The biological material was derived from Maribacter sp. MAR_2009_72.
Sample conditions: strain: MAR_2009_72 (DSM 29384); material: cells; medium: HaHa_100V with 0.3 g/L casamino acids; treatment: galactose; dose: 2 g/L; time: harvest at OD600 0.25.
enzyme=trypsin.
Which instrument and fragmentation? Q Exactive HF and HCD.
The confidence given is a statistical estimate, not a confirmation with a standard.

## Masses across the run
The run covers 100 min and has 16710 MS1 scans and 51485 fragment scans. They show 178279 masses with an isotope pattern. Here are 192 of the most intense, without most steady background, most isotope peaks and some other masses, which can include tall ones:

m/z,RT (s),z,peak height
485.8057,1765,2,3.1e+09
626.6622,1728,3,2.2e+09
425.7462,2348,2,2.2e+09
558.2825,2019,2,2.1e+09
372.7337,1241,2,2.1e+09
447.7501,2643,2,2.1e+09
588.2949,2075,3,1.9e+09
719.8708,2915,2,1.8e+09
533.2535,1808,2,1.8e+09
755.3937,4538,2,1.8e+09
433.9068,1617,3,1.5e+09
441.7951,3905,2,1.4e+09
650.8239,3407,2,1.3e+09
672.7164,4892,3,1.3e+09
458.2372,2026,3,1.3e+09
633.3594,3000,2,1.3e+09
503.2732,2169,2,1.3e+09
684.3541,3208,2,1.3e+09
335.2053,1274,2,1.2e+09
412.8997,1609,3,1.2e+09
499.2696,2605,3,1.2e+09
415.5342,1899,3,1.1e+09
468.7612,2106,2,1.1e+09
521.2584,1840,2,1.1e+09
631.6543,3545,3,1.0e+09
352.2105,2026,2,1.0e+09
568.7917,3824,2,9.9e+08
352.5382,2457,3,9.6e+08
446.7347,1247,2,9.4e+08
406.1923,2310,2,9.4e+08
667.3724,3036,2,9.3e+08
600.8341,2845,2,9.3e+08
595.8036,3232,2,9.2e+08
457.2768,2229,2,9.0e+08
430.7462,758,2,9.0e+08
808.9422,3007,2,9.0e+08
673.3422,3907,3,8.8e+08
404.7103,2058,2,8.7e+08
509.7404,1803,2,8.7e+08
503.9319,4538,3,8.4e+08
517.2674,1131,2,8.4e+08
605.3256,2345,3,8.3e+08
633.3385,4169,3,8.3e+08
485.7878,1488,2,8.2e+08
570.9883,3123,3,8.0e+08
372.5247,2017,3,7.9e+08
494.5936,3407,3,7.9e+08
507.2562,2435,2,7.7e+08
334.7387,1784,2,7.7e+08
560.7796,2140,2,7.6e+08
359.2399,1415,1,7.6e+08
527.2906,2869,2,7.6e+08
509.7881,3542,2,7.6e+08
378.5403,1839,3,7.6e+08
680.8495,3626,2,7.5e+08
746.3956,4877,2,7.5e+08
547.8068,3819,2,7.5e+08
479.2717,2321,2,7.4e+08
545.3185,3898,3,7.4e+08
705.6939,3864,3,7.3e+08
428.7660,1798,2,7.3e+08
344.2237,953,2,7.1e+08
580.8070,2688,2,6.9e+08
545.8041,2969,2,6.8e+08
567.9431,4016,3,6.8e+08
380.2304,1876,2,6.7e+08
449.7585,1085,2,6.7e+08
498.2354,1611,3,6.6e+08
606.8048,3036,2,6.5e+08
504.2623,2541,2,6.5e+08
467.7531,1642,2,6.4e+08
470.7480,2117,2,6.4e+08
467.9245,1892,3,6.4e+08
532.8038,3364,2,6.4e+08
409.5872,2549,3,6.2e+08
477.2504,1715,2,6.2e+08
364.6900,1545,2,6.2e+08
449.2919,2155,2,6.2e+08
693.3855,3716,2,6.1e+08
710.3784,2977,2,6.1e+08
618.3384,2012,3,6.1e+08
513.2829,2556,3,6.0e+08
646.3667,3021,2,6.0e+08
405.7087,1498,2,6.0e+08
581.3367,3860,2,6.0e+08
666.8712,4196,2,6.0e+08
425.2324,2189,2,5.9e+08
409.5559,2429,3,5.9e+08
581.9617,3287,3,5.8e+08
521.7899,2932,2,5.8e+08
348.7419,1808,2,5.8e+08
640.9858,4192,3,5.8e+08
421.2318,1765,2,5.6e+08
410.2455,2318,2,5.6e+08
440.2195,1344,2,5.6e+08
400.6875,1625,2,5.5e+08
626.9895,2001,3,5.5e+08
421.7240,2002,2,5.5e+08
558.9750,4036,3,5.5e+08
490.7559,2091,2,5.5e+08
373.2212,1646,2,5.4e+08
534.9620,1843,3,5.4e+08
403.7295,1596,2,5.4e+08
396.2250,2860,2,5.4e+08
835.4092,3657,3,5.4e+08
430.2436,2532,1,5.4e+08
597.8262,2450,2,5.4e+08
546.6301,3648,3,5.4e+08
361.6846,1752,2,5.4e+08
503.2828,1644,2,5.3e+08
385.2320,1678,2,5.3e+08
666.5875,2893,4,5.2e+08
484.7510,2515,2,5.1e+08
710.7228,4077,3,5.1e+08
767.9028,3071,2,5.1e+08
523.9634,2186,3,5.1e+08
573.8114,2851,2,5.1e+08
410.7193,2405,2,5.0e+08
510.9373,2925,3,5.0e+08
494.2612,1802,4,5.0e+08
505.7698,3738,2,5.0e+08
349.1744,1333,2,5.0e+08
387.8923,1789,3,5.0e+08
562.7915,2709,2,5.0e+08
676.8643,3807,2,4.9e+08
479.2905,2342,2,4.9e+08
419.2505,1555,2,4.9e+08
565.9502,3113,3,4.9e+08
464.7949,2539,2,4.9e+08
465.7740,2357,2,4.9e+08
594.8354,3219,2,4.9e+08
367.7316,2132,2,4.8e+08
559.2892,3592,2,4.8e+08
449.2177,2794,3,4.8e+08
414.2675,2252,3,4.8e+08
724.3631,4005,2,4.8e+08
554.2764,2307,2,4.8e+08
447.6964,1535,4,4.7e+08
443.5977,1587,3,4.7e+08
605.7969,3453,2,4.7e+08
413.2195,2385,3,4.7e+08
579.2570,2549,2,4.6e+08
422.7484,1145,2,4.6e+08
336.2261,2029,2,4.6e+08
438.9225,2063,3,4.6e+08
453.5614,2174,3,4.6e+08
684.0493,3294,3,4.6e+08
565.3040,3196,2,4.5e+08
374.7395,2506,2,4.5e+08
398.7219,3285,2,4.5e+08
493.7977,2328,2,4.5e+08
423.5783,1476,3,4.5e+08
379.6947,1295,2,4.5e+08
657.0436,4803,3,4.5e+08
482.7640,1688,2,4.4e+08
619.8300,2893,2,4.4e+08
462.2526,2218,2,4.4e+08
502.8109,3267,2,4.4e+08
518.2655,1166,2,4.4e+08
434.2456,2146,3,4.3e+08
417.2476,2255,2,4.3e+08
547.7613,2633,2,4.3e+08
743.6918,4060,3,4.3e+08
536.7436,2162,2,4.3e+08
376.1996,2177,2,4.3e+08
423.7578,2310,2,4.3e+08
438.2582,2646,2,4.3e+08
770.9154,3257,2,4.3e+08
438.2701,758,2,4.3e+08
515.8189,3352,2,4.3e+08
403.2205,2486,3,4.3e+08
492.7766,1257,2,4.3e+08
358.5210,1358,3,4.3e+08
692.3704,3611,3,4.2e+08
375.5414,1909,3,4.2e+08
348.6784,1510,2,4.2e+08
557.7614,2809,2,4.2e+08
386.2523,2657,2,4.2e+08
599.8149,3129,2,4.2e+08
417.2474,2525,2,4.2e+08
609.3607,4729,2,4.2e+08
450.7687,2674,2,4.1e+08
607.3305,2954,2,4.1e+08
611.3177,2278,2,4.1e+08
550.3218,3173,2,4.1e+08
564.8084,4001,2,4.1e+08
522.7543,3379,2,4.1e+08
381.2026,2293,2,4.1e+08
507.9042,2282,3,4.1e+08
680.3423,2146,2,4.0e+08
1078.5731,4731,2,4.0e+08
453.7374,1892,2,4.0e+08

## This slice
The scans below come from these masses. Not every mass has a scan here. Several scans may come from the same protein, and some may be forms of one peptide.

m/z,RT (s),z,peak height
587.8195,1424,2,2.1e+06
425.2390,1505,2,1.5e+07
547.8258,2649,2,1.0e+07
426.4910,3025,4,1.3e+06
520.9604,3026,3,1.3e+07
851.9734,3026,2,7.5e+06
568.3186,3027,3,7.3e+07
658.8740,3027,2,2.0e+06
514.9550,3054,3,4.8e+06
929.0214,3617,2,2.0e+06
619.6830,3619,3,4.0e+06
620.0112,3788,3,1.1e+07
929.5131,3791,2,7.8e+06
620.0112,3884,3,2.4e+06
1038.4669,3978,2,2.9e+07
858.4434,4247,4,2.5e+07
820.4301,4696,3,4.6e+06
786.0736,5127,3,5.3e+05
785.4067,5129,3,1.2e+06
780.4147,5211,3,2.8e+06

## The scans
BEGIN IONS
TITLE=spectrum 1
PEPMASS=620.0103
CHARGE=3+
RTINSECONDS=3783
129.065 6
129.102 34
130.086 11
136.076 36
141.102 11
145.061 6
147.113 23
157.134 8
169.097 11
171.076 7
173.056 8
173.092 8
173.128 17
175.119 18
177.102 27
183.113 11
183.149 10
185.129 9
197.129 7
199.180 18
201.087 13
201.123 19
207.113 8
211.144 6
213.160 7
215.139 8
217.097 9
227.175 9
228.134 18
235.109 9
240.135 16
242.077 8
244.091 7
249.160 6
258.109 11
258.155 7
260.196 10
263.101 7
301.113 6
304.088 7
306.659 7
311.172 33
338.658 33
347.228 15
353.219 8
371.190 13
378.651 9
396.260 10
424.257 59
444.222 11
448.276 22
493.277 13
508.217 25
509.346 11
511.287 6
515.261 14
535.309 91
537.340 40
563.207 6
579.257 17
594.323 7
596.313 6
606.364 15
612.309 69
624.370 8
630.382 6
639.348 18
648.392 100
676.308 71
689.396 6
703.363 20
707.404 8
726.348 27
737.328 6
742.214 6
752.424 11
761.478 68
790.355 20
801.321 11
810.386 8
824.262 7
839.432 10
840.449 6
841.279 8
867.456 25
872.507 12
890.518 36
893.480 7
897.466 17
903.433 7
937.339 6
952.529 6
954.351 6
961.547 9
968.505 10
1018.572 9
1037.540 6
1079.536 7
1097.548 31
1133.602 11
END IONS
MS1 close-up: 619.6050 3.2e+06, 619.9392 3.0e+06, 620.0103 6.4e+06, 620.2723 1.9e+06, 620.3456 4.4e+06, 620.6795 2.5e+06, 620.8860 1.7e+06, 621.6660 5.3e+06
Peptide call: IPAAAISTN(+0.98)GAELLSTSLK
Estimated probability: 98%
Marked peaks: 648.392 -> y6, 535.309 -> y5, 761.478 -> y7, 424.257 -> b5, 537.340 -> b6, 890.518 -> y8, 129.102 -> y1-H2O, 311.172 -> internal PAAA, 1097.548 -> b12, 147.113 -> y1, 448.276 -> y4, 897.466 -> b10, 240.135 -> internal PAA, 347.228 -> y3, 606.364 -> b7-H2O, 371.190 -> internal GAEL, 872.507 -> y8-H2O, 130.086 -> y1-NH3, 1133.602 -> y11, 509.346 -> a6, 258.109 -> internal GAE, 396.260 -> a5, 183.149 -> a2, 968.505 -> b11, 260.196 -> y2, 961.547 -> y9, 1018.572 -> y10, 707.404 -> b8-H2O, 624.370 -> b7, 353.219 -> b4, 1079.536 -> b12-H2O, 244.091 -> internal N(+0.98)GA, 840.449 -> b9, 511.287 -> internal PAAAIS, 630.382 -> y6-H2O, 211.144 -> b2

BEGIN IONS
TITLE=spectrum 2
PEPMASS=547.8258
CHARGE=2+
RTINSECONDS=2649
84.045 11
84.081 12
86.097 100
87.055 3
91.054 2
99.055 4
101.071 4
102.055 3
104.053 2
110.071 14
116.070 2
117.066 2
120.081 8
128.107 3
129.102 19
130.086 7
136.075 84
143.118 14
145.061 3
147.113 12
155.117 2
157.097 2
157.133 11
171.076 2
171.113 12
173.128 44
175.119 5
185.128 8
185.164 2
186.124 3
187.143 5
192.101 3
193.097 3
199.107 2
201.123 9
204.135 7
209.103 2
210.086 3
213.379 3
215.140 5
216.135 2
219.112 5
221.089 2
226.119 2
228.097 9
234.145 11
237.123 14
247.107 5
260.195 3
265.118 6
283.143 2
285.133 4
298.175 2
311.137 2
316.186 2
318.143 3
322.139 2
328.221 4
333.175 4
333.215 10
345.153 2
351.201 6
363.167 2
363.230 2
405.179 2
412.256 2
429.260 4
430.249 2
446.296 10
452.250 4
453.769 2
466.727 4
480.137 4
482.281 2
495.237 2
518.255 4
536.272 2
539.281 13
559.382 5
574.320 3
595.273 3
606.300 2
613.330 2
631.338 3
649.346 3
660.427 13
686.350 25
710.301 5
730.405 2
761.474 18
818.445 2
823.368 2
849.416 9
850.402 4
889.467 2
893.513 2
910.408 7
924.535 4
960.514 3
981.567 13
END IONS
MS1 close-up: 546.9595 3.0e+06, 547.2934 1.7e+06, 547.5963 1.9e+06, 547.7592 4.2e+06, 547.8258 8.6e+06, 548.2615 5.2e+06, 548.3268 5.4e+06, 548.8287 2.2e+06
Peptide call: LGYTTIIVSK
Estimated probability: 99%
Marked peaks: 86.097 -> imm(L/I), 136.075 -> imm(Y), 129.102 -> y1-H2O, 761.474 -> y7, 237.123 -> internal YT-CO, 143.118 -> a2, 981.567 -> y9, 660.427 -> y6, 171.113 -> b2, 147.113 -> y1, 84.081 -> imm(K-NH3), 234.145 -> y2, 446.296 -> y4, 333.215 -> y3, 130.086 -> y1-NH3, 265.118 -> internal YT, 187.143 -> internal TI-CO, 247.107 -> internal YT-H2O, 559.382 -> y5, 215.140 -> internal TI, 924.535 -> y8, 328.221 -> internal TII, 518.255 -> b5-H2O, 631.338 -> b6-H2O, 193.097 -> internal GY-CO, 649.346 -> b6, 536.272 -> b5, 316.186 -> y3-NH3, 216.135 -> y2-H2O, 453.769 -> y8-H2O 2+, 322.139 -> internal GYT, 482.281 -> y9-H2O 2+, 221.089 -> internal GY
Likely also present: GSTYFSTFGK, charge 2, m/z 547.76; its peaks: 145.061 -> b2, 204.135 -> y2, 351.201 -> y3, 452.250 -> y4, 539.281 -> y5, 686.350 -> y6, 849.416 -> y7

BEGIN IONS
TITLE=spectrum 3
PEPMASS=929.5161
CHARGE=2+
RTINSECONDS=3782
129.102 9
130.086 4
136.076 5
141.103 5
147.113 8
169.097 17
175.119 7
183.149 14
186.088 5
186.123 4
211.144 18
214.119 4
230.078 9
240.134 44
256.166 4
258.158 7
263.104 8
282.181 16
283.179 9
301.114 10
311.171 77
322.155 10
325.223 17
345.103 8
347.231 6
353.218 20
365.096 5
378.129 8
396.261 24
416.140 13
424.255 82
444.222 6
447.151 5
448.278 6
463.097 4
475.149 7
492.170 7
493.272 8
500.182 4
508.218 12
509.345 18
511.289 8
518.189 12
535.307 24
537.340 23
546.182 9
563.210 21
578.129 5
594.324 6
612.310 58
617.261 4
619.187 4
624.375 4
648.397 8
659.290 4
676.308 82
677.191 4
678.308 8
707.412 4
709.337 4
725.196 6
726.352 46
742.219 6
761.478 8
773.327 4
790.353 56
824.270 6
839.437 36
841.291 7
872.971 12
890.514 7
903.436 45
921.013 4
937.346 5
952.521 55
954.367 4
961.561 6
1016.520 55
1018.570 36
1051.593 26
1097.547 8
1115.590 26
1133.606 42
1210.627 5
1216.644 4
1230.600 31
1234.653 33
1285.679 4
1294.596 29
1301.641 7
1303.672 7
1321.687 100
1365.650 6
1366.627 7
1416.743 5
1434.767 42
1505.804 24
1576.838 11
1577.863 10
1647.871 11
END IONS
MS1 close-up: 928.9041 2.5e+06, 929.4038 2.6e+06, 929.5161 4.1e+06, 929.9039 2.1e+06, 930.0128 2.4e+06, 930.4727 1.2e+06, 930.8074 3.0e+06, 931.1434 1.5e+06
The same neutral mass as scan 1, in a different charge state and at about the same time. Recurring here: scan 1's y4, y5, y6, y7, y8, y9, y10 and y11.
Peptide call: IPAAAISTN(+0.98)GAELLSTSLK
Estimated probability: 99%
Marked peaks: 1321.687 -> y13, 424.255 -> b5, 311.171 -> internal PAAA, 240.134 -> internal PAA, 1434.767 -> y14, 1133.606 -> y11, 1018.570 -> y10, 1234.653 -> y12, 1115.590 -> y11-H2O, 396.261 -> a5, 535.307 -> y5, 1505.804 -> y15, 537.340 -> b6, 353.218 -> b4, 211.144 -> b2, 509.345 -> a6, 325.223 -> a4, 282.181 -> b3, 183.149 -> a2, 872.971 -> y18 2+, 1647.871 -> y17, 1576.838 -> y16, 129.102 -> y1-H2O, 761.478 -> y7, 1097.547 -> b12, 648.397 -> y6, 511.289 -> internal PAAAIS, 147.113 -> y1, 1303.672 -> y13-H2O, 890.514 -> y8, 347.231 -> y3, 448.278 -> y4, 961.561 -> y9, 1210.627 -> b13, 1416.743 -> y14-H2O, 1216.644 -> y12-H2O, 214.119 -> internal AAA, 256.166 -> internal AAI, 130.086 -> y1-NH3, 624.375 -> b7, 707.412 -> b8-H2O

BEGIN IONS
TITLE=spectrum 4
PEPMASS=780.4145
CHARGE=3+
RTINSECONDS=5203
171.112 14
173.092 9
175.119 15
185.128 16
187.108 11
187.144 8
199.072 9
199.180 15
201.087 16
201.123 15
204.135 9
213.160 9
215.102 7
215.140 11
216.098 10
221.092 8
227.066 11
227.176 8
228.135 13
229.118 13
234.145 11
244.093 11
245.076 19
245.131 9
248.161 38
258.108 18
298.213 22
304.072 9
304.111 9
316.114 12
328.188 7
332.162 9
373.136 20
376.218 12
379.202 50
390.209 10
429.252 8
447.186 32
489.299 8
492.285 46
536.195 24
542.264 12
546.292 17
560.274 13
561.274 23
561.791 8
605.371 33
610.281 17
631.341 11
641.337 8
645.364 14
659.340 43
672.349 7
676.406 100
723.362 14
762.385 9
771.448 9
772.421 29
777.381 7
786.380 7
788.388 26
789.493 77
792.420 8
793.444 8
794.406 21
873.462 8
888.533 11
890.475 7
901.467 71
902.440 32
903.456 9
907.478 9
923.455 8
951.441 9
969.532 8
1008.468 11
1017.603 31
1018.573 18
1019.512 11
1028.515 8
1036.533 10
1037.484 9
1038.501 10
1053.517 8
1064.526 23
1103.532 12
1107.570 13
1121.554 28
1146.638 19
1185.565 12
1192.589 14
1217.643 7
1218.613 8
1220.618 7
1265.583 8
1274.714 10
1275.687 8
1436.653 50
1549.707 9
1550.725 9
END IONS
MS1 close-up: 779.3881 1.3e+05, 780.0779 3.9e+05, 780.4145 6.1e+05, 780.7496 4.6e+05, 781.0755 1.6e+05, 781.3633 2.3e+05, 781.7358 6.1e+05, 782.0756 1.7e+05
Peptide call: LPAYDVLEYGAEDLIALLMTK as its M+1 isotope
Estimated probability: 98%
Marked peaks: 676.406 -> y6, 789.493 -> y7, 901.467 -> b8, 1436.653 -> b13, 379.202 -> y3, 492.285 -> y4, 659.340 -> b6, 248.161 -> y2, 605.371 -> y5, 447.186 -> internal PAYD, 1017.603 -> y9, 772.421 -> b7, 1121.554 -> b10, 561.274 -> b5 iso1, 1064.526 -> b9, 298.213 -> internal LIA, 373.136 -> internal GAED, 1146.638 -> y10, 245.076 -> internal ED, 258.108 -> internal GAE, 201.087 -> internal AE, 185.128 -> internal IA, 199.180 -> internal LI-CO, 201.123 -> internal DL-CO, 1192.589 -> b11, 560.274 -> b5, 229.118 -> internal DL, 1103.532 -> b10-H2O, 542.264 -> b5-H2O, 316.114 -> internal AED, 227.066 -> internal ED-H2O, 631.341 -> a6, 187.108 -> internal DV-CO, 1036.533 -> a9, 1274.714 -> y12, 332.162 -> internal PAY, 173.092 -> internal AE-CO, 213.160 -> internal VL, 245.131 -> internal LM, 227.176 -> internal LI, 221.092 -> internal YG, 429.252 -> internal ALLM, 641.337 -> b6-H2O, 215.102 -> internal DV, 328.188 -> internal DVL

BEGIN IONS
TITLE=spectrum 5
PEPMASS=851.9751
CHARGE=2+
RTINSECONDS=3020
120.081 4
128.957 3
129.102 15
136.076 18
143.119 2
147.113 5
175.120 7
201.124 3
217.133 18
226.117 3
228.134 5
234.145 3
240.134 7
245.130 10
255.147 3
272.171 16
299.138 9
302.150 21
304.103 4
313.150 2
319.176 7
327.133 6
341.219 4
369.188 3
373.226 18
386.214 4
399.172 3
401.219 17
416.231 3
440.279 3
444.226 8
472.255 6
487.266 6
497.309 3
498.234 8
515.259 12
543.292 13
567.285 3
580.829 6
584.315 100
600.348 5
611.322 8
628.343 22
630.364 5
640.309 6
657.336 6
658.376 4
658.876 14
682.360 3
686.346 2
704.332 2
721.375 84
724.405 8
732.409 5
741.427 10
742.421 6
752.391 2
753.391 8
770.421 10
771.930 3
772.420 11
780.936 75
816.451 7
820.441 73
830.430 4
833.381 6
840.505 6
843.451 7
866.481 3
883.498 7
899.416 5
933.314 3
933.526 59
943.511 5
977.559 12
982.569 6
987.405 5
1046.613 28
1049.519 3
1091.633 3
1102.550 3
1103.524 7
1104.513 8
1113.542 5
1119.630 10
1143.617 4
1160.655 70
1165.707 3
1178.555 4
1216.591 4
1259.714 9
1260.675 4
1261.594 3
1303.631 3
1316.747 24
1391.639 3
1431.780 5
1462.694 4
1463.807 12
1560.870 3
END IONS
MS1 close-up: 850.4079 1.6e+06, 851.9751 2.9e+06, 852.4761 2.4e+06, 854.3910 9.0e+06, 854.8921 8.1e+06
Peptide call: AAPFGVNLIVHPTNPR
Estimated probability: 99%
Source protein: Nitronate monooxygenase (SAMN05192540_0920, A0A1H4KFY5, Maribacter dokdonensis)
Marked peaks: 584.315 -> y5, 721.375 -> y6, 780.936 -> y14 2+, 820.441 -> y7, 1160.655 -> y10, 933.526 -> y8, 1046.613 -> y9, 1316.747 -> y12, 628.343 -> internal PFGVNL, 302.150 -> internal PFG, 217.133 -> internal PF-CO, 401.219 -> internal PFGV, 272.171 -> y2, 658.876 -> y12 2+, 543.292 -> b6, 1463.807 -> y13, 515.259 -> internal PFGVN, 772.420 -> y14-NH3 2+, 770.421 -> b8, 245.130 -> internal PF, 1119.630 -> b11, 1259.714 -> y11, 444.226 -> b5, 753.391 -> b8-NH3, 175.120 -> y1, 816.451 -> y15 2+, 240.134 -> b3, 843.451 -> precursor-NH3 2+, 883.498 -> b9, 742.421 -> a8, 580.829 -> y10 2+, 982.569 -> b10, 657.336 -> b7, 640.309 -> b7-NH3, 487.266 -> y4, 732.409 -> y13 2+, 630.364 -> y11 2+, 228.134 -> internal NL, 1431.780 -> b14, 120.081 -> imm(F), 1143.617 -> y10-NH3, 386.214 -> y3, 341.219 -> internal NLI, 255.147 -> y2-NH3, 1560.870 -> y14, 1091.633 -> a11, 416.231 -> a5, 866.481 -> b9-NH3, 771.930 -> y14-H2O 2+, 567.285 -> y5-NH3, 369.188 -> b4-H2O, 313.150 -> internal PTN

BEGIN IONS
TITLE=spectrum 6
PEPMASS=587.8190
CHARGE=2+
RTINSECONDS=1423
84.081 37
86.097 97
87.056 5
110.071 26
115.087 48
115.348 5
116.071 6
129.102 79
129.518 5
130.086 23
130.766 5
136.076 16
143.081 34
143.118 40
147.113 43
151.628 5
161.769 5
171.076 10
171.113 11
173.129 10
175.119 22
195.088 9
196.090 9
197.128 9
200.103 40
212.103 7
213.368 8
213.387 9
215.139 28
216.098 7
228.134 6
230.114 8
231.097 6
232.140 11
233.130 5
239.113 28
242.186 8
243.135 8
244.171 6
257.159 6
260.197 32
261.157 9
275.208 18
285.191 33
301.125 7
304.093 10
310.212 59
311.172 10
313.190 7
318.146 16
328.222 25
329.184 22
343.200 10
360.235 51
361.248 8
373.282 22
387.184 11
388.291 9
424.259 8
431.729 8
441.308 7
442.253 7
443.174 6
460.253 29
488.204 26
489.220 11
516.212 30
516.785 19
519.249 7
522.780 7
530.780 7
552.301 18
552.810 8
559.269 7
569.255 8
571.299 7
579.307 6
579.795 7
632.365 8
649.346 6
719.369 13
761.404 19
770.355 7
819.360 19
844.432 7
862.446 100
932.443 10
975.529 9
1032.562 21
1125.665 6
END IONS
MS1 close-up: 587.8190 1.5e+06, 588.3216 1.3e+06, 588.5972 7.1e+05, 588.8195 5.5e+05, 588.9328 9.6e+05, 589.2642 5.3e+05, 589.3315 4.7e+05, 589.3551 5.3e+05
Peptide call: AAGITEEDLKK
Estimated probability: 99%
Source protein: Nitronate monooxygenase (SAMN05192540_0920, A0A1H4KFY5, Maribacter dokdonensis)
Marked peaks: 862.446 -> y7, 86.097 -> imm(L/I), 129.102 -> y1-H2O, 115.087 -> a2, 147.113 -> y1, 200.103 -> b3, 84.081 -> imm(K-NH3), 143.081 -> b2, 285.191 -> a4, 130.086 -> y1-NH3, 1032.562 -> y9, 516.785 -> y9 2+, 761.404 -> y6, 552.301 -> y10 2+, 275.208 -> y2, 343.200 -> internal AGIT, 975.529 -> y8, 388.291 -> y3, 431.729 -> y7 2+, 632.365 -> y5, 313.190 -> b4, 579.307 -> precursor-NH3 2+

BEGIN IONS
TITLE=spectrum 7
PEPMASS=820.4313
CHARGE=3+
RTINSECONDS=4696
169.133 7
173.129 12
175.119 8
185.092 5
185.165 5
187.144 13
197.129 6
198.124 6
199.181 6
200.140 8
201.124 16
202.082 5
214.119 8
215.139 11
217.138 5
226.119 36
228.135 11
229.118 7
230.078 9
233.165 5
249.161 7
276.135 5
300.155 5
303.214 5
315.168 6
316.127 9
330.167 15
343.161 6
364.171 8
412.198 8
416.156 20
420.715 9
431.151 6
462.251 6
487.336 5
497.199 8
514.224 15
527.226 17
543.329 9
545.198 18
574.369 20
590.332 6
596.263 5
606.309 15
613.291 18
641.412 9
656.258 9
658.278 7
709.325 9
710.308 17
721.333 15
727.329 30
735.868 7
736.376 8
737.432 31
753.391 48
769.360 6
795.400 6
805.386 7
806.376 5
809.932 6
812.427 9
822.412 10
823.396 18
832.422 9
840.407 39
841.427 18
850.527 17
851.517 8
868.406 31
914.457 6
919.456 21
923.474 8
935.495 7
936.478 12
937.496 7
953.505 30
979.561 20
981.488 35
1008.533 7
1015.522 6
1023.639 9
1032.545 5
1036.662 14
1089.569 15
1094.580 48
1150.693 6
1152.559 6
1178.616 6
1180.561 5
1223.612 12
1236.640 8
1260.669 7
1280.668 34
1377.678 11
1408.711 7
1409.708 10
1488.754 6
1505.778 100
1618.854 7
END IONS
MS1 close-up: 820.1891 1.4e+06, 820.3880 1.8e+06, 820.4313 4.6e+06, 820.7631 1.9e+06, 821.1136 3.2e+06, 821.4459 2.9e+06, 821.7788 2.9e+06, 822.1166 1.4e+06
Peptide call: TVNFGIIYGVSAFGLSNQTNLSR as its M+1 isotope
Estimated probability: 90%
Marked peaks: 753.391 -> y21 3+, 919.456 -> y8, 201.124 -> b2, 1089.569 -> y10, 173.129 -> a2, 1377.678 -> y13-NH3, 1409.708 -> b14-NH3, 832.422 -> y7, 175.119 -> y1, 1236.640 -> y11, 1015.522 -> y9-NH3, 315.168 -> b3, 590.332 -> y5, 1032.545 -> y9

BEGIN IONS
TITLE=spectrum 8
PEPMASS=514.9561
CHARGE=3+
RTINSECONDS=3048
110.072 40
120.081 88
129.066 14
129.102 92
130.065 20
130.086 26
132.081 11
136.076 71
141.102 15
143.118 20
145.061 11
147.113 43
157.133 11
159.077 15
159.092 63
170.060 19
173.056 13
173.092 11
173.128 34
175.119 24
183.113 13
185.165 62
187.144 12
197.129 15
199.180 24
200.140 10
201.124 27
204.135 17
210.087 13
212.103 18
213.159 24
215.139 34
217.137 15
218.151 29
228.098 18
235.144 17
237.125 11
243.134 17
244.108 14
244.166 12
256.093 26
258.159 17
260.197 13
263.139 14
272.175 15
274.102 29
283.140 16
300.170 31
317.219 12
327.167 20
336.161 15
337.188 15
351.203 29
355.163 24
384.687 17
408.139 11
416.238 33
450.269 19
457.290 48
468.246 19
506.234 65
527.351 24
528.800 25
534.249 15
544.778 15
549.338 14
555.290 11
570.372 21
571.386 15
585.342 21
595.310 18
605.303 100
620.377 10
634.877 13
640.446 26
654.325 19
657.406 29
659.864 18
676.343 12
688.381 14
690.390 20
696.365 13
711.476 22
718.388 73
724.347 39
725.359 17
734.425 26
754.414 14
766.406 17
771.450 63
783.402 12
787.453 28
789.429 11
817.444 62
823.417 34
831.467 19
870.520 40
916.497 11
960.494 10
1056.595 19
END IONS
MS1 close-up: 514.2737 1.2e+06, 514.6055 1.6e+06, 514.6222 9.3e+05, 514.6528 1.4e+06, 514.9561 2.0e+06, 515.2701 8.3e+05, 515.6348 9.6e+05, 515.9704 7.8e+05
Peptide call: DGTVIWVNSIGRPK as its M+1 isotope
Estimated probability: 99%
Marked peaks: 129.102 -> y1-H2O, 771.450 -> y7, 159.092 -> imm(W), 457.290 -> y4, 147.113 -> y1, 870.520 -> y8, 274.102 -> b3, 657.406 -> y6, 130.086 -> y1-NH3, 256.093 -> b3-H2O, 528.800 -> y9 2+, 355.163 -> b4-H2O, 570.372 -> y5, 585.342 -> y10 2+, 654.325 -> b6-H2O, 468.246 -> b5-H2O, 1056.595 -> y9, 173.056 -> b2, 634.877 -> y11 2+, 244.166 -> y2, 145.061 -> a2

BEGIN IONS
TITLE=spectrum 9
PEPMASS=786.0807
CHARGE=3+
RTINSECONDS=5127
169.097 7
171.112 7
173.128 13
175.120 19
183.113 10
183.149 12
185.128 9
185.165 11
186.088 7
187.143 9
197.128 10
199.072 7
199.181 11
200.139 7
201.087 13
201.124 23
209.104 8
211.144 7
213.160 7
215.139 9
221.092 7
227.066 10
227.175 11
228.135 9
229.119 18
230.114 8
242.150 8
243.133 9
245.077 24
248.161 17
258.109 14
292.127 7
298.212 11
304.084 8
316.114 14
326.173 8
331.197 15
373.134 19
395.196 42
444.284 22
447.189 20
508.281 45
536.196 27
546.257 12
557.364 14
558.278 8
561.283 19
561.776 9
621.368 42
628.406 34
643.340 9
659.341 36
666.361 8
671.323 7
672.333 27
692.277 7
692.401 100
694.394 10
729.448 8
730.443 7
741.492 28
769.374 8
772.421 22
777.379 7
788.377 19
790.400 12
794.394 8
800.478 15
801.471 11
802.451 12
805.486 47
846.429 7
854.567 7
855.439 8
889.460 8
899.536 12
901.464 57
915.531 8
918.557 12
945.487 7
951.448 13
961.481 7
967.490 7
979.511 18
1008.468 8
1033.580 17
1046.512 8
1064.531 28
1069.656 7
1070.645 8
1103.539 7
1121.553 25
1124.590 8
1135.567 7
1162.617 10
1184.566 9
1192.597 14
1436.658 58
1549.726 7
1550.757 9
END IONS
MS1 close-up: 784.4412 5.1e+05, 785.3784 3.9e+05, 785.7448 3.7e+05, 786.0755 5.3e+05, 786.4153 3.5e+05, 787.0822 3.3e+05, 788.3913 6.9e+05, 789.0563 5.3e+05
Peptide call: LPAYDVLEYGAEDLIALLM(+15.99)TK as its M+2 isotope
Estimated probability: 99%
Marked peaks: 692.401 -> y6, 1436.658 -> b13, 901.464 -> b8, 805.486 -> y7, 508.281 -> y4, 621.368 -> y5, 395.196 -> y3, 659.341 -> b6, 628.406 -> y6-CH4SO, 1064.531 -> b9, 741.492 -> y7-CH4SO, 1121.553 -> b10, 245.077 -> internal ED, 201.124 -> internal DL-CO, 444.284 -> y4-CH4SO, 772.421 -> b7, 447.189 -> internal PAYD, 373.134 -> internal GAED, 229.119 -> internal DL, 248.161 -> y2, 331.197 -> y3-CH4SO, 258.109 -> internal GAE, 557.364 -> y5-CH4SO, 316.114 -> internal AED, 1192.597 -> b11, 201.087 -> internal AE, 918.557 -> y8, 183.149 -> a2, 546.257 -> internal PAYDV, 227.175 -> internal LI, 185.165 -> internal VL-CO, 298.212 -> internal LIA, 199.181 -> internal LI-CO, 227.066 -> internal ED-H2O, 243.133 -> internal LE, 185.128 -> internal IA, 215.139 -> internal LE-CO, 889.460 -> y16-NH3 2+, 1046.512 -> b9-H2O, 221.092 -> internal YG, 213.160 -> internal VL, 169.097 -> internal PA, 292.127 -> internal YGA, 1549.726 -> b14, 1103.539 -> b10-H2O, 854.567 -> y8-CH4SO, 211.144 -> b2

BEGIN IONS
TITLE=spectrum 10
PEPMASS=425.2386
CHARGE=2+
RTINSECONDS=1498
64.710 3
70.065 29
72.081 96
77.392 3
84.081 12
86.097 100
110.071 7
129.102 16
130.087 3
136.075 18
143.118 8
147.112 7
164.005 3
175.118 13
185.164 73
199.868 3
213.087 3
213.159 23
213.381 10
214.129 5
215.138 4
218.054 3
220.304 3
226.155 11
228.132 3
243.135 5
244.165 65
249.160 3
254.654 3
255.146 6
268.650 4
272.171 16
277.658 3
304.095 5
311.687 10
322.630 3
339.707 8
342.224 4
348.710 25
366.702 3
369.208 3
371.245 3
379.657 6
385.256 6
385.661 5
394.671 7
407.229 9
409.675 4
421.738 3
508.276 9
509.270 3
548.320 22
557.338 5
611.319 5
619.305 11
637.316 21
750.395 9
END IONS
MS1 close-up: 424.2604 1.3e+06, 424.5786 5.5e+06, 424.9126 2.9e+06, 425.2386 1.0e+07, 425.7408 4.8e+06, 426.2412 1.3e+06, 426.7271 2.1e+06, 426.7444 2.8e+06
Peptide call: VLETYPK
Estimated probability: 99%
Source protein: Nitronate monooxygenase (SAMN05192540_0920, A0A1H4KFY5, Maribacter dokdonensis)
Marked peaks: 86.097 -> imm(L/I), 72.081 -> imm(V), 185.164 -> a2, 244.165 -> y2, 70.065 -> imm(P), 213.159 -> b2, 637.316 -> y5, 136.075 -> imm(Y), 129.102 -> y1-H2O, 84.081 -> imm(K-NH3), 226.155 -> y2-H2O, 619.305 -> y5-H2O, 407.229 -> y3, 750.395 -> y6, 508.276 -> y4, 147.112 -> y1, 243.135 -> internal LE, 215.138 -> internal LE-CO, 130.087 -> y1-NH3, 366.702 -> y6-H2O 2+

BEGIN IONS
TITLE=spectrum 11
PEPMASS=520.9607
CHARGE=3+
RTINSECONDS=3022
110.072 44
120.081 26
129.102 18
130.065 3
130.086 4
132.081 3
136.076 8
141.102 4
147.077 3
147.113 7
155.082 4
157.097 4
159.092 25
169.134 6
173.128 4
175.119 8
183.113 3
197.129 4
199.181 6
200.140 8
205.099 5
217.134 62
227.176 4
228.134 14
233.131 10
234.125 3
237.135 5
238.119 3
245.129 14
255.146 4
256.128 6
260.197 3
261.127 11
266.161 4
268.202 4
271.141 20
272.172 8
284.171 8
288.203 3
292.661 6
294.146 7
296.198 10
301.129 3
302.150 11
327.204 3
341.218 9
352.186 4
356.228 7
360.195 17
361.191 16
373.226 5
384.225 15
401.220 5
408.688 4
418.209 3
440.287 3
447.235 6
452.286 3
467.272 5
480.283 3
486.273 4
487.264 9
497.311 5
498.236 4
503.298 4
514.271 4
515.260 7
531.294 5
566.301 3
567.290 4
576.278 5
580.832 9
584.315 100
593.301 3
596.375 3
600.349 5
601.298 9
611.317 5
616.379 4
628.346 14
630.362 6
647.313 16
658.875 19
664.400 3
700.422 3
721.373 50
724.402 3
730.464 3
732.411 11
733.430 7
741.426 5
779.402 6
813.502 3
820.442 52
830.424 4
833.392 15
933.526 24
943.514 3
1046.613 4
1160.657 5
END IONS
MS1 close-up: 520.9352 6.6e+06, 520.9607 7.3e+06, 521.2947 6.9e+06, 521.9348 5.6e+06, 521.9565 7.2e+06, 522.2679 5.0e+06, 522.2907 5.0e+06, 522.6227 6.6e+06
Relative to scan 5, the neutral mass is about 142.08 Da lighter. The two peak together, so the shorter may have broken off the longer in the ion source. Shared peaks include that scan's y7, y8, y9, y10, y10 2+, y11 2+, y12 2+ and y13 2+. Shifted by that mass: that scan's b5 to 302.150 (b3 here), b6 to 401.220 (b4 here), b7 to 515.260 (b5 here), b8 to 628.346 (b6 here), b9 to 741.426 (b7 here).
Peptide call: PFGVNLIVHPTNPR
Estimated probability: 99%
Source protein: Nitronate monooxygenase (SAMN05192540_0920, A0A1H4KFY5, Maribacter dokdonensis)
Marked peaks: 584.315 -> y5, 217.134 -> a2, 820.442 -> y7, 721.373 -> y6, 110.072 -> imm(H), 120.081 -> imm(F), 933.526 -> y8, 271.141 -> internal GVN, 658.875 -> y12 2+, 129.102 -> internal GV-CO, 361.191 -> y6 2+, 384.225 -> internal GVNL, 228.134 -> internal NL, 245.129 -> b2, 628.346 -> b6, 302.150 -> b3, 732.411 -> y13 2+, 341.218 -> internal NLI, 580.832 -> y10 2+, 487.264 -> y4, 175.119 -> y1, 200.140 -> internal NL-CO, 272.172 -> y2, 515.260 -> b5, 292.661 -> y5 2+, 630.362 -> y11 2+, 199.181 -> internal LI-CO, 1160.657 -> y10, 611.317 -> b6-NH3, 401.220 -> b4, 237.135 -> internal VH, 373.226 -> a4, 741.426 -> b7, 600.349 -> a6, 467.272 -> y8 2+, 205.099 -> internal FG, 498.236 -> b5-NH3, 157.097 -> internal GV, 1046.613 -> y9, 567.290 -> y5-NH3, 352.186 -> y6-H2O 2+, 255.146 -> y2-NH3, 227.176 -> internal LI, 440.287 -> internal VNLI, 418.209 -> internal FGVN, 566.301 -> y5-H2O, 327.204 -> internal VNL, 724.402 -> b7-NH3, 480.283 -> b9-H2O 2+

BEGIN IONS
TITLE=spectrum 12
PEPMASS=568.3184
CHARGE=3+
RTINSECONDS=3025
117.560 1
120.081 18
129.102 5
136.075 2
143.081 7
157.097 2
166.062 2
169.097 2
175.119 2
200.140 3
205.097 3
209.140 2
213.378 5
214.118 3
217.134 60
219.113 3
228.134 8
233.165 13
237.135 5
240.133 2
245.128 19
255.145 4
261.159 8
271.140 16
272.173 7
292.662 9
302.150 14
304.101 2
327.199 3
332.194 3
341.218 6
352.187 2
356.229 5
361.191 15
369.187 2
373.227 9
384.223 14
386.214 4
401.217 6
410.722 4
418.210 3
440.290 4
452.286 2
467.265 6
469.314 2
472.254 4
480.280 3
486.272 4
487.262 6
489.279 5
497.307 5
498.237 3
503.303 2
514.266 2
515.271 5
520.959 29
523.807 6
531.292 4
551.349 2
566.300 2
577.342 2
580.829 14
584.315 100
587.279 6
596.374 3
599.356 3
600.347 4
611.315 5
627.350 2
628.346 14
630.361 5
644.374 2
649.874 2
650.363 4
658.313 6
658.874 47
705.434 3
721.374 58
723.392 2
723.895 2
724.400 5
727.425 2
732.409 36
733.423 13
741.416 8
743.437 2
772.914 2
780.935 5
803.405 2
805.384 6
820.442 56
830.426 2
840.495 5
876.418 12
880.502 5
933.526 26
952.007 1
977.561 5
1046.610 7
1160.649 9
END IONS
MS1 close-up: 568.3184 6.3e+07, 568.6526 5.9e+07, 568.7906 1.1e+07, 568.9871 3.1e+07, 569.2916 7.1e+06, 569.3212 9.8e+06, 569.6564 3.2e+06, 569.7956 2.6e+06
Same neutral mass as scan 5, at another charge and at about the same time. Shared peaks include that scan's y8, y9, y10, y10 2+, y11 2+, y12 2+, y13 2+ and y14 2+.
Peptide call: AAPFGVNLIVHPTNPR
Estimated probability: 99%
Source protein: Nitronate monooxygenase (SAMN05192540_0920, A0A1H4KFY5, Maribacter dokdonensis)
Marked peaks: 584.315 -> y5, 217.134 -> internal PF-CO, 721.374 -> y6, 820.442 -> y7, 658.874 -> y12 2+, 732.409 -> y13 2+, 520.959 -> y14 3+, 933.526 -> y8, 245.128 -> internal PF, 120.081 -> imm(F), 271.140 -> internal GVN, 361.191 -> y6 2+, 628.346 -> internal PFGVNL, 384.223 -> internal GVNL, 302.150 -> internal PFG, 580.829 -> y10 2+, 292.662 -> y5 2+, 1160.649 -> y10, 228.134 -> internal NL, 143.081 -> b2, 272.173 -> y2, 1046.610 -> y9, 401.217 -> internal PFGV, 487.262 -> y4, 467.265 -> y8 2+, 523.807 -> y9 2+, 341.218 -> internal NLI, 129.102 -> internal GV-CO, 780.935 -> y14 2+, 237.135 -> internal VH, 630.361 -> y11 2+, 650.363 -> b13-H2O 2+, 386.214 -> y3, 410.722 -> y7 2+, 440.290 -> internal VNLI, 255.145 -> y2-NH3, 200.140 -> internal NL-CO, 205.097 -> internal FG, 418.210 -> internal FGVN, 214.118 -> internal VN, 327.199 -> internal VNL, 175.119 -> y1, 352.187 -> y6-H2O 2+, 723.895 -> y13-NH3 2+, 157.097 -> internal GV, 240.133 -> b3, 649.874 -> y12-H2O 2+, 169.097 -> internal AP, 209.140 -> internal VH-CO, 566.300 -> y5-H2O

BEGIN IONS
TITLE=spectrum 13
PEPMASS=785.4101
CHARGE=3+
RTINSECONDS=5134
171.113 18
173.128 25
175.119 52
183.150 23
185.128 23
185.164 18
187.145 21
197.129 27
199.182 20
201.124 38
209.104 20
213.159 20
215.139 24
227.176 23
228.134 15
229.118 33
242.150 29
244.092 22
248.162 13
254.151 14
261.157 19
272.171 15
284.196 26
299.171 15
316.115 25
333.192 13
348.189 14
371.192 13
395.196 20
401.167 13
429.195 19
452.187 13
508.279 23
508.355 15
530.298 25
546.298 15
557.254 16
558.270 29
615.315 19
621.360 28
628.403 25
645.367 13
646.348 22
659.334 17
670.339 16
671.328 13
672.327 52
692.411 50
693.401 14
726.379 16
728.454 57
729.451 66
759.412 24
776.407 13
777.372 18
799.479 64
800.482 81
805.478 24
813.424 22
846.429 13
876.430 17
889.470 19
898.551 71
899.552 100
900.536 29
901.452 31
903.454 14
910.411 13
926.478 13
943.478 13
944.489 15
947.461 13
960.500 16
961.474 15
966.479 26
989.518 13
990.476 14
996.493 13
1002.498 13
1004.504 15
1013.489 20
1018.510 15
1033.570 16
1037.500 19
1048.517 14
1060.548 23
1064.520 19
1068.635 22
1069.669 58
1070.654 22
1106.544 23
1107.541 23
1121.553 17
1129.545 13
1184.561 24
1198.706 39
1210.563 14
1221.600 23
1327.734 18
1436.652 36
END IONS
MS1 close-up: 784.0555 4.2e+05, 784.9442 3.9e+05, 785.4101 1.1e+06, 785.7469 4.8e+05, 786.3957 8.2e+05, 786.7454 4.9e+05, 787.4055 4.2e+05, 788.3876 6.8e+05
Peptide call: LPAYDVLEYGAEDLIALLM(+15.99)TK
Estimated probability: 80%
Marked peaks: 692.411 -> y6, 1436.652 -> b13, 901.452 -> b8, 621.360 -> y5, 628.403 -> y6-CH4SO, 805.478 -> y7, 183.150 -> a2, 508.279 -> y4, 395.196 -> y3, 889.470 -> y16-NH3 2+, 1064.520 -> b9, 1121.553 -> b10, 659.334 -> b6, 248.162 -> y2

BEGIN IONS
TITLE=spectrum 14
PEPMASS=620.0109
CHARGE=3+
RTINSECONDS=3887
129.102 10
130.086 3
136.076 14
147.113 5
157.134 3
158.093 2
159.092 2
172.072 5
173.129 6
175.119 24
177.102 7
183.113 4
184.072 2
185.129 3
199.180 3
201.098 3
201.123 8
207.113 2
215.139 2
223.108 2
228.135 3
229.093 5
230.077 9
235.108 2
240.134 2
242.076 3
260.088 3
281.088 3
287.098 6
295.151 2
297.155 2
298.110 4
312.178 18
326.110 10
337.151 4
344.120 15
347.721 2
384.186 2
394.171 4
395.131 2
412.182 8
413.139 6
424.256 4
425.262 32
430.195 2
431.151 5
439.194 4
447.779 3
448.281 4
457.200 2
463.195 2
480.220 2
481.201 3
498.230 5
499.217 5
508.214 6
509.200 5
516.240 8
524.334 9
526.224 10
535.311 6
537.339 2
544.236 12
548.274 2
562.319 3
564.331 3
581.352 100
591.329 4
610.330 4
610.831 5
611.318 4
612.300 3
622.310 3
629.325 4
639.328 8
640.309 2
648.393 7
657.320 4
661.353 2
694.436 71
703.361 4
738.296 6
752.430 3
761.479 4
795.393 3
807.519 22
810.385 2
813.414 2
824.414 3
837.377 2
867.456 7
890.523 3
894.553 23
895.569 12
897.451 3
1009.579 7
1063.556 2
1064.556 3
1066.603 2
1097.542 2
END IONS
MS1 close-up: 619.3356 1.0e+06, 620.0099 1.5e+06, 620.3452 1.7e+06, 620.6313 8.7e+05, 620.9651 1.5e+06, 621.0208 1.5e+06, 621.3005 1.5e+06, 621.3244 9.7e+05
The same precursor as scan 1, but 2 min later. Recurring here: that scan's b10, b12, y1, y4, y5, y6, y7 and y8.
Peptide call: IPAAAISTN(+0.98)GAELLSTSLK
Estimated probability: 85%
Marked peaks: 129.102 -> y1-H2O, 648.393 -> y6, 535.311 -> y5, 147.113 -> y1, 424.256 -> b5, 448.281 -> y4, 761.479 -> y7, 890.523 -> y8, 130.086 -> y1-NH3, 897.451 -> b10, 661.353 -> y13 2+, 537.339 -> b6, 1097.542 -> b12

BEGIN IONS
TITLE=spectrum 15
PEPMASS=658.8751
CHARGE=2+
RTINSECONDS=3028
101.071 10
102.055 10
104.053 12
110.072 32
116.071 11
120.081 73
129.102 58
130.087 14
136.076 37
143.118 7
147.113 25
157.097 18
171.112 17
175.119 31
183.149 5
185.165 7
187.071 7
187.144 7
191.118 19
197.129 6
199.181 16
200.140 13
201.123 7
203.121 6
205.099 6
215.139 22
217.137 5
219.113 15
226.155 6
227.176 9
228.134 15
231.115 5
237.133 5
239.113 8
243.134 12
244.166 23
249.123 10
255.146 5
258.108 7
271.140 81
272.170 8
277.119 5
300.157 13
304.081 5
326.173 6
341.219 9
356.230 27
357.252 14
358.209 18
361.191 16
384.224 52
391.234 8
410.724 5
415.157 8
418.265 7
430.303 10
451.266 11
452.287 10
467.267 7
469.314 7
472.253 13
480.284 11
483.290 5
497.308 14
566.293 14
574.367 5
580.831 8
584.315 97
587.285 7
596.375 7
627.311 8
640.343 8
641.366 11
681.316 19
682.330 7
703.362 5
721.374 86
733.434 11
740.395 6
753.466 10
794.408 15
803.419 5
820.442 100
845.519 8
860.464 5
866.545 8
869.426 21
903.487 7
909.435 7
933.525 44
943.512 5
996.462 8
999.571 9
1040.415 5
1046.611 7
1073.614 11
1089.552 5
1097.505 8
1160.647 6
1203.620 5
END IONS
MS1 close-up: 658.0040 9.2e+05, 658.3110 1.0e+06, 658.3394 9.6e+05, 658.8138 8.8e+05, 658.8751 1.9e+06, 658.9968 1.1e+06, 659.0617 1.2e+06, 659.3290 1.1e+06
Relative to scan 11, this peptide measures about 244.12 Da lighter. The two peak together, so the shorter may have broken off the longer in the ion source. Recurring here: scan 11's y6, y6 2+, y7, y8, y8 2+, y9, y10 and y10 2+. Moved by the same mass: that scan's b4 to 157.097 (b2 here), b5 to 271.140 (b3 here), b6 to 384.224 (b4 here), b7 to 497.308 (b5 here).
Peptide call: GVNLIVHPTNPR
Estimated probability: 99%
Source protein: Nitronate monooxygenase (SAMN05192540_0920, A0A1H4KFY5, Maribacter dokdonensis)
Marked peaks: 820.442 -> y7, 584.315 -> y5, 721.374 -> y6, 271.140 -> b3, 129.102 -> a2, 384.224 -> b4, 933.525 -> y8, 110.072 -> imm(H), 175.119 -> y1, 356.230 -> a4, 157.097 -> b2, 199.181 -> internal LI-CO, 361.191 -> y6 2+, 228.134 -> internal NL, 497.308 -> b5, 200.140 -> internal NL-CO, 733.434 -> b7, 480.284 -> b5-NH3, 227.176 -> internal LI, 341.219 -> internal NLI, 272.170 -> y2, 580.831 -> y10 2+, 1046.611 -> y9, 469.314 -> a5, 467.267 -> y8 2+, 596.375 -> b6, 1160.647 -> y10, 703.362 -> y6-H2O, 255.146 -> y2-NH3, 237.133 -> internal VH, 410.724 -> y7 2+, 803.419 -> y7-NH3

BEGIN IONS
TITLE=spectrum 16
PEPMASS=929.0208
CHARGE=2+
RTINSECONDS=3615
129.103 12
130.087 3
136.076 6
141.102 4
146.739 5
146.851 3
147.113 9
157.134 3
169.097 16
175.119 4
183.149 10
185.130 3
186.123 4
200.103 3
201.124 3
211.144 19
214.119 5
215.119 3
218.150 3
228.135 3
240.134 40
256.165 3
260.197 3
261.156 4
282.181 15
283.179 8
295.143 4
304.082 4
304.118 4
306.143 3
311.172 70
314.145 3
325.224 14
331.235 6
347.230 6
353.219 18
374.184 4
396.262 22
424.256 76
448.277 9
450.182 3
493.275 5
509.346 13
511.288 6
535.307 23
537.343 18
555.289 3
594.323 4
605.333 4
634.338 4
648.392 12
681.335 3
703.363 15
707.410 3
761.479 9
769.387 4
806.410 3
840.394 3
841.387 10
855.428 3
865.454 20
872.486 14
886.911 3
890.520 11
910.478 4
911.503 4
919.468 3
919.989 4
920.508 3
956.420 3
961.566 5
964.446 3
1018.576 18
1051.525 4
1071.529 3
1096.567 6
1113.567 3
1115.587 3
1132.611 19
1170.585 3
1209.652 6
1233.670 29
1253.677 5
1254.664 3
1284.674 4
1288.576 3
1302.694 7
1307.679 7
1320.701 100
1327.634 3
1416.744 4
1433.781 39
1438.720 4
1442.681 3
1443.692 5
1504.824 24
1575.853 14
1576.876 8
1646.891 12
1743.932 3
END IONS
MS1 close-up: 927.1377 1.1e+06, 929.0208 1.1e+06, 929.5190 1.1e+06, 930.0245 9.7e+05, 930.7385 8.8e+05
Against scan 1, this peptide measures about 0.98 Da lighter. The peaks in common include that scan's y3, y4, y5, y6, y7, y8, y9 and y10. Shifted by that mass: scan 1's b12 to 1096.567, y11 to 1132.611.
Peptide call: IPAAAISTNGAELLSTSLK
Estimated probability: 99%
Marked peaks: 1320.701 -> y13, 424.256 -> b5, 311.172 -> internal PAAA, 240.134 -> internal PAA, 1433.781 -> y14, 1233.670 -> y12, 1504.824 -> y15, 535.307 -> y5, 396.262 -> a5, 1132.611 -> y11, 211.144 -> b2, 353.219 -> b4, 537.343 -> b6, 1018.576 -> y10, 169.097 -> internal PA, 282.181 -> b3, 872.486 -> y18 2+, 325.224 -> a4, 1575.853 -> y16, 509.346 -> a6, 129.103 -> y1-H2O, 648.392 -> y6, 1646.891 -> y17, 890.520 -> y8, 183.149 -> a2, 147.113 -> y1, 761.479 -> y7, 448.277 -> y4, 1302.694 -> y13-H2O, 1096.567 -> b12, 1209.652 -> b13, 347.230 -> y3, 511.288 -> internal PAAAIS, 214.119 -> internal AAA, 961.566 -> y9, 141.102 -> internal PA-CO, 1416.744 -> y14-NH3, 201.124 -> internal IS, 707.410 -> b8-H2O, 920.508 -> precursor-NH3 2+, 1115.587 -> y11-NH3, 157.134 -> internal AI-CO, 256.165 -> internal AAI, 185.130 -> internal AI, 130.087 -> y1-NH3, 260.197 -> y2, 1743.932 -> y18

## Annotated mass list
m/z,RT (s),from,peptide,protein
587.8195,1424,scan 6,AAGITEEDLKK,Nitronate monooxygenase (A0A1H4KFY5)
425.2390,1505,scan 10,VLETYPK,Nitronate monooxygenase (A0A1H4KFY5)
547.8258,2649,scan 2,LGYTTIIVSK,-
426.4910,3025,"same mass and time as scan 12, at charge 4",AAPFGVNLIVHPTNPR,Nitronate monooxygenase (A0A1H4KFY5)
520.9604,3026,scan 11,PFGVNLIVHPTNPR,Nitronate monooxygenase (A0A1H4KFY5)
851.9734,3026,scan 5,AAPFGVNLIVHPTNPR,Nitronate monooxygenase (A0A1H4KFY5)
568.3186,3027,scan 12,AAPFGVNLIVHPTNPR,Nitronate monooxygenase (A0A1H4KFY5)
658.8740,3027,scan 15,GVNLIVHPTNPR,Nitronate monooxygenase (A0A1H4KFY5)
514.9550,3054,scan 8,DGTVIWVNSIGRPK as its M+1 isotope,-
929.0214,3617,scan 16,IPAAAISTNGAELLSTSLK,-
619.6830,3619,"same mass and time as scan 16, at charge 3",IPAAAISTNGAELLSTSLK,-
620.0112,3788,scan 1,IPAAAISTN(+0.98)GAELLSTSLK,-
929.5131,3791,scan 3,IPAAAISTN(+0.98)GAELLSTSLK,-
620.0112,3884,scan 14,IPAAAISTN(+0.98)GAELLSTSLK,-
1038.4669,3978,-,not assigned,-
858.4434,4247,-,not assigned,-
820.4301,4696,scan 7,TVNFGIIYGVSAFGLSNQTNLSR as its M+1 isotope,-
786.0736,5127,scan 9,LPAYDVLEYGAEDLIALLM(+15.99)TK as its M+2 isotope,-
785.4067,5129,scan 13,LPAYDVLEYGAEDLIALLM(+15.99)TK (uncertain),-
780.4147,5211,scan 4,LPAYDVLEYGAEDLIALLMTK as its M+1 isotope,-

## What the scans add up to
- Scans 5, 6, 10, 11, 12 and 15: 5 peptides of Nitronate monooxygenase (SAMN05192540_0920, A0A1H4KFY5, Maribacter dokdonensis). These scans cover residues 74-89, 251-261 and 318-324 of its 324 residues.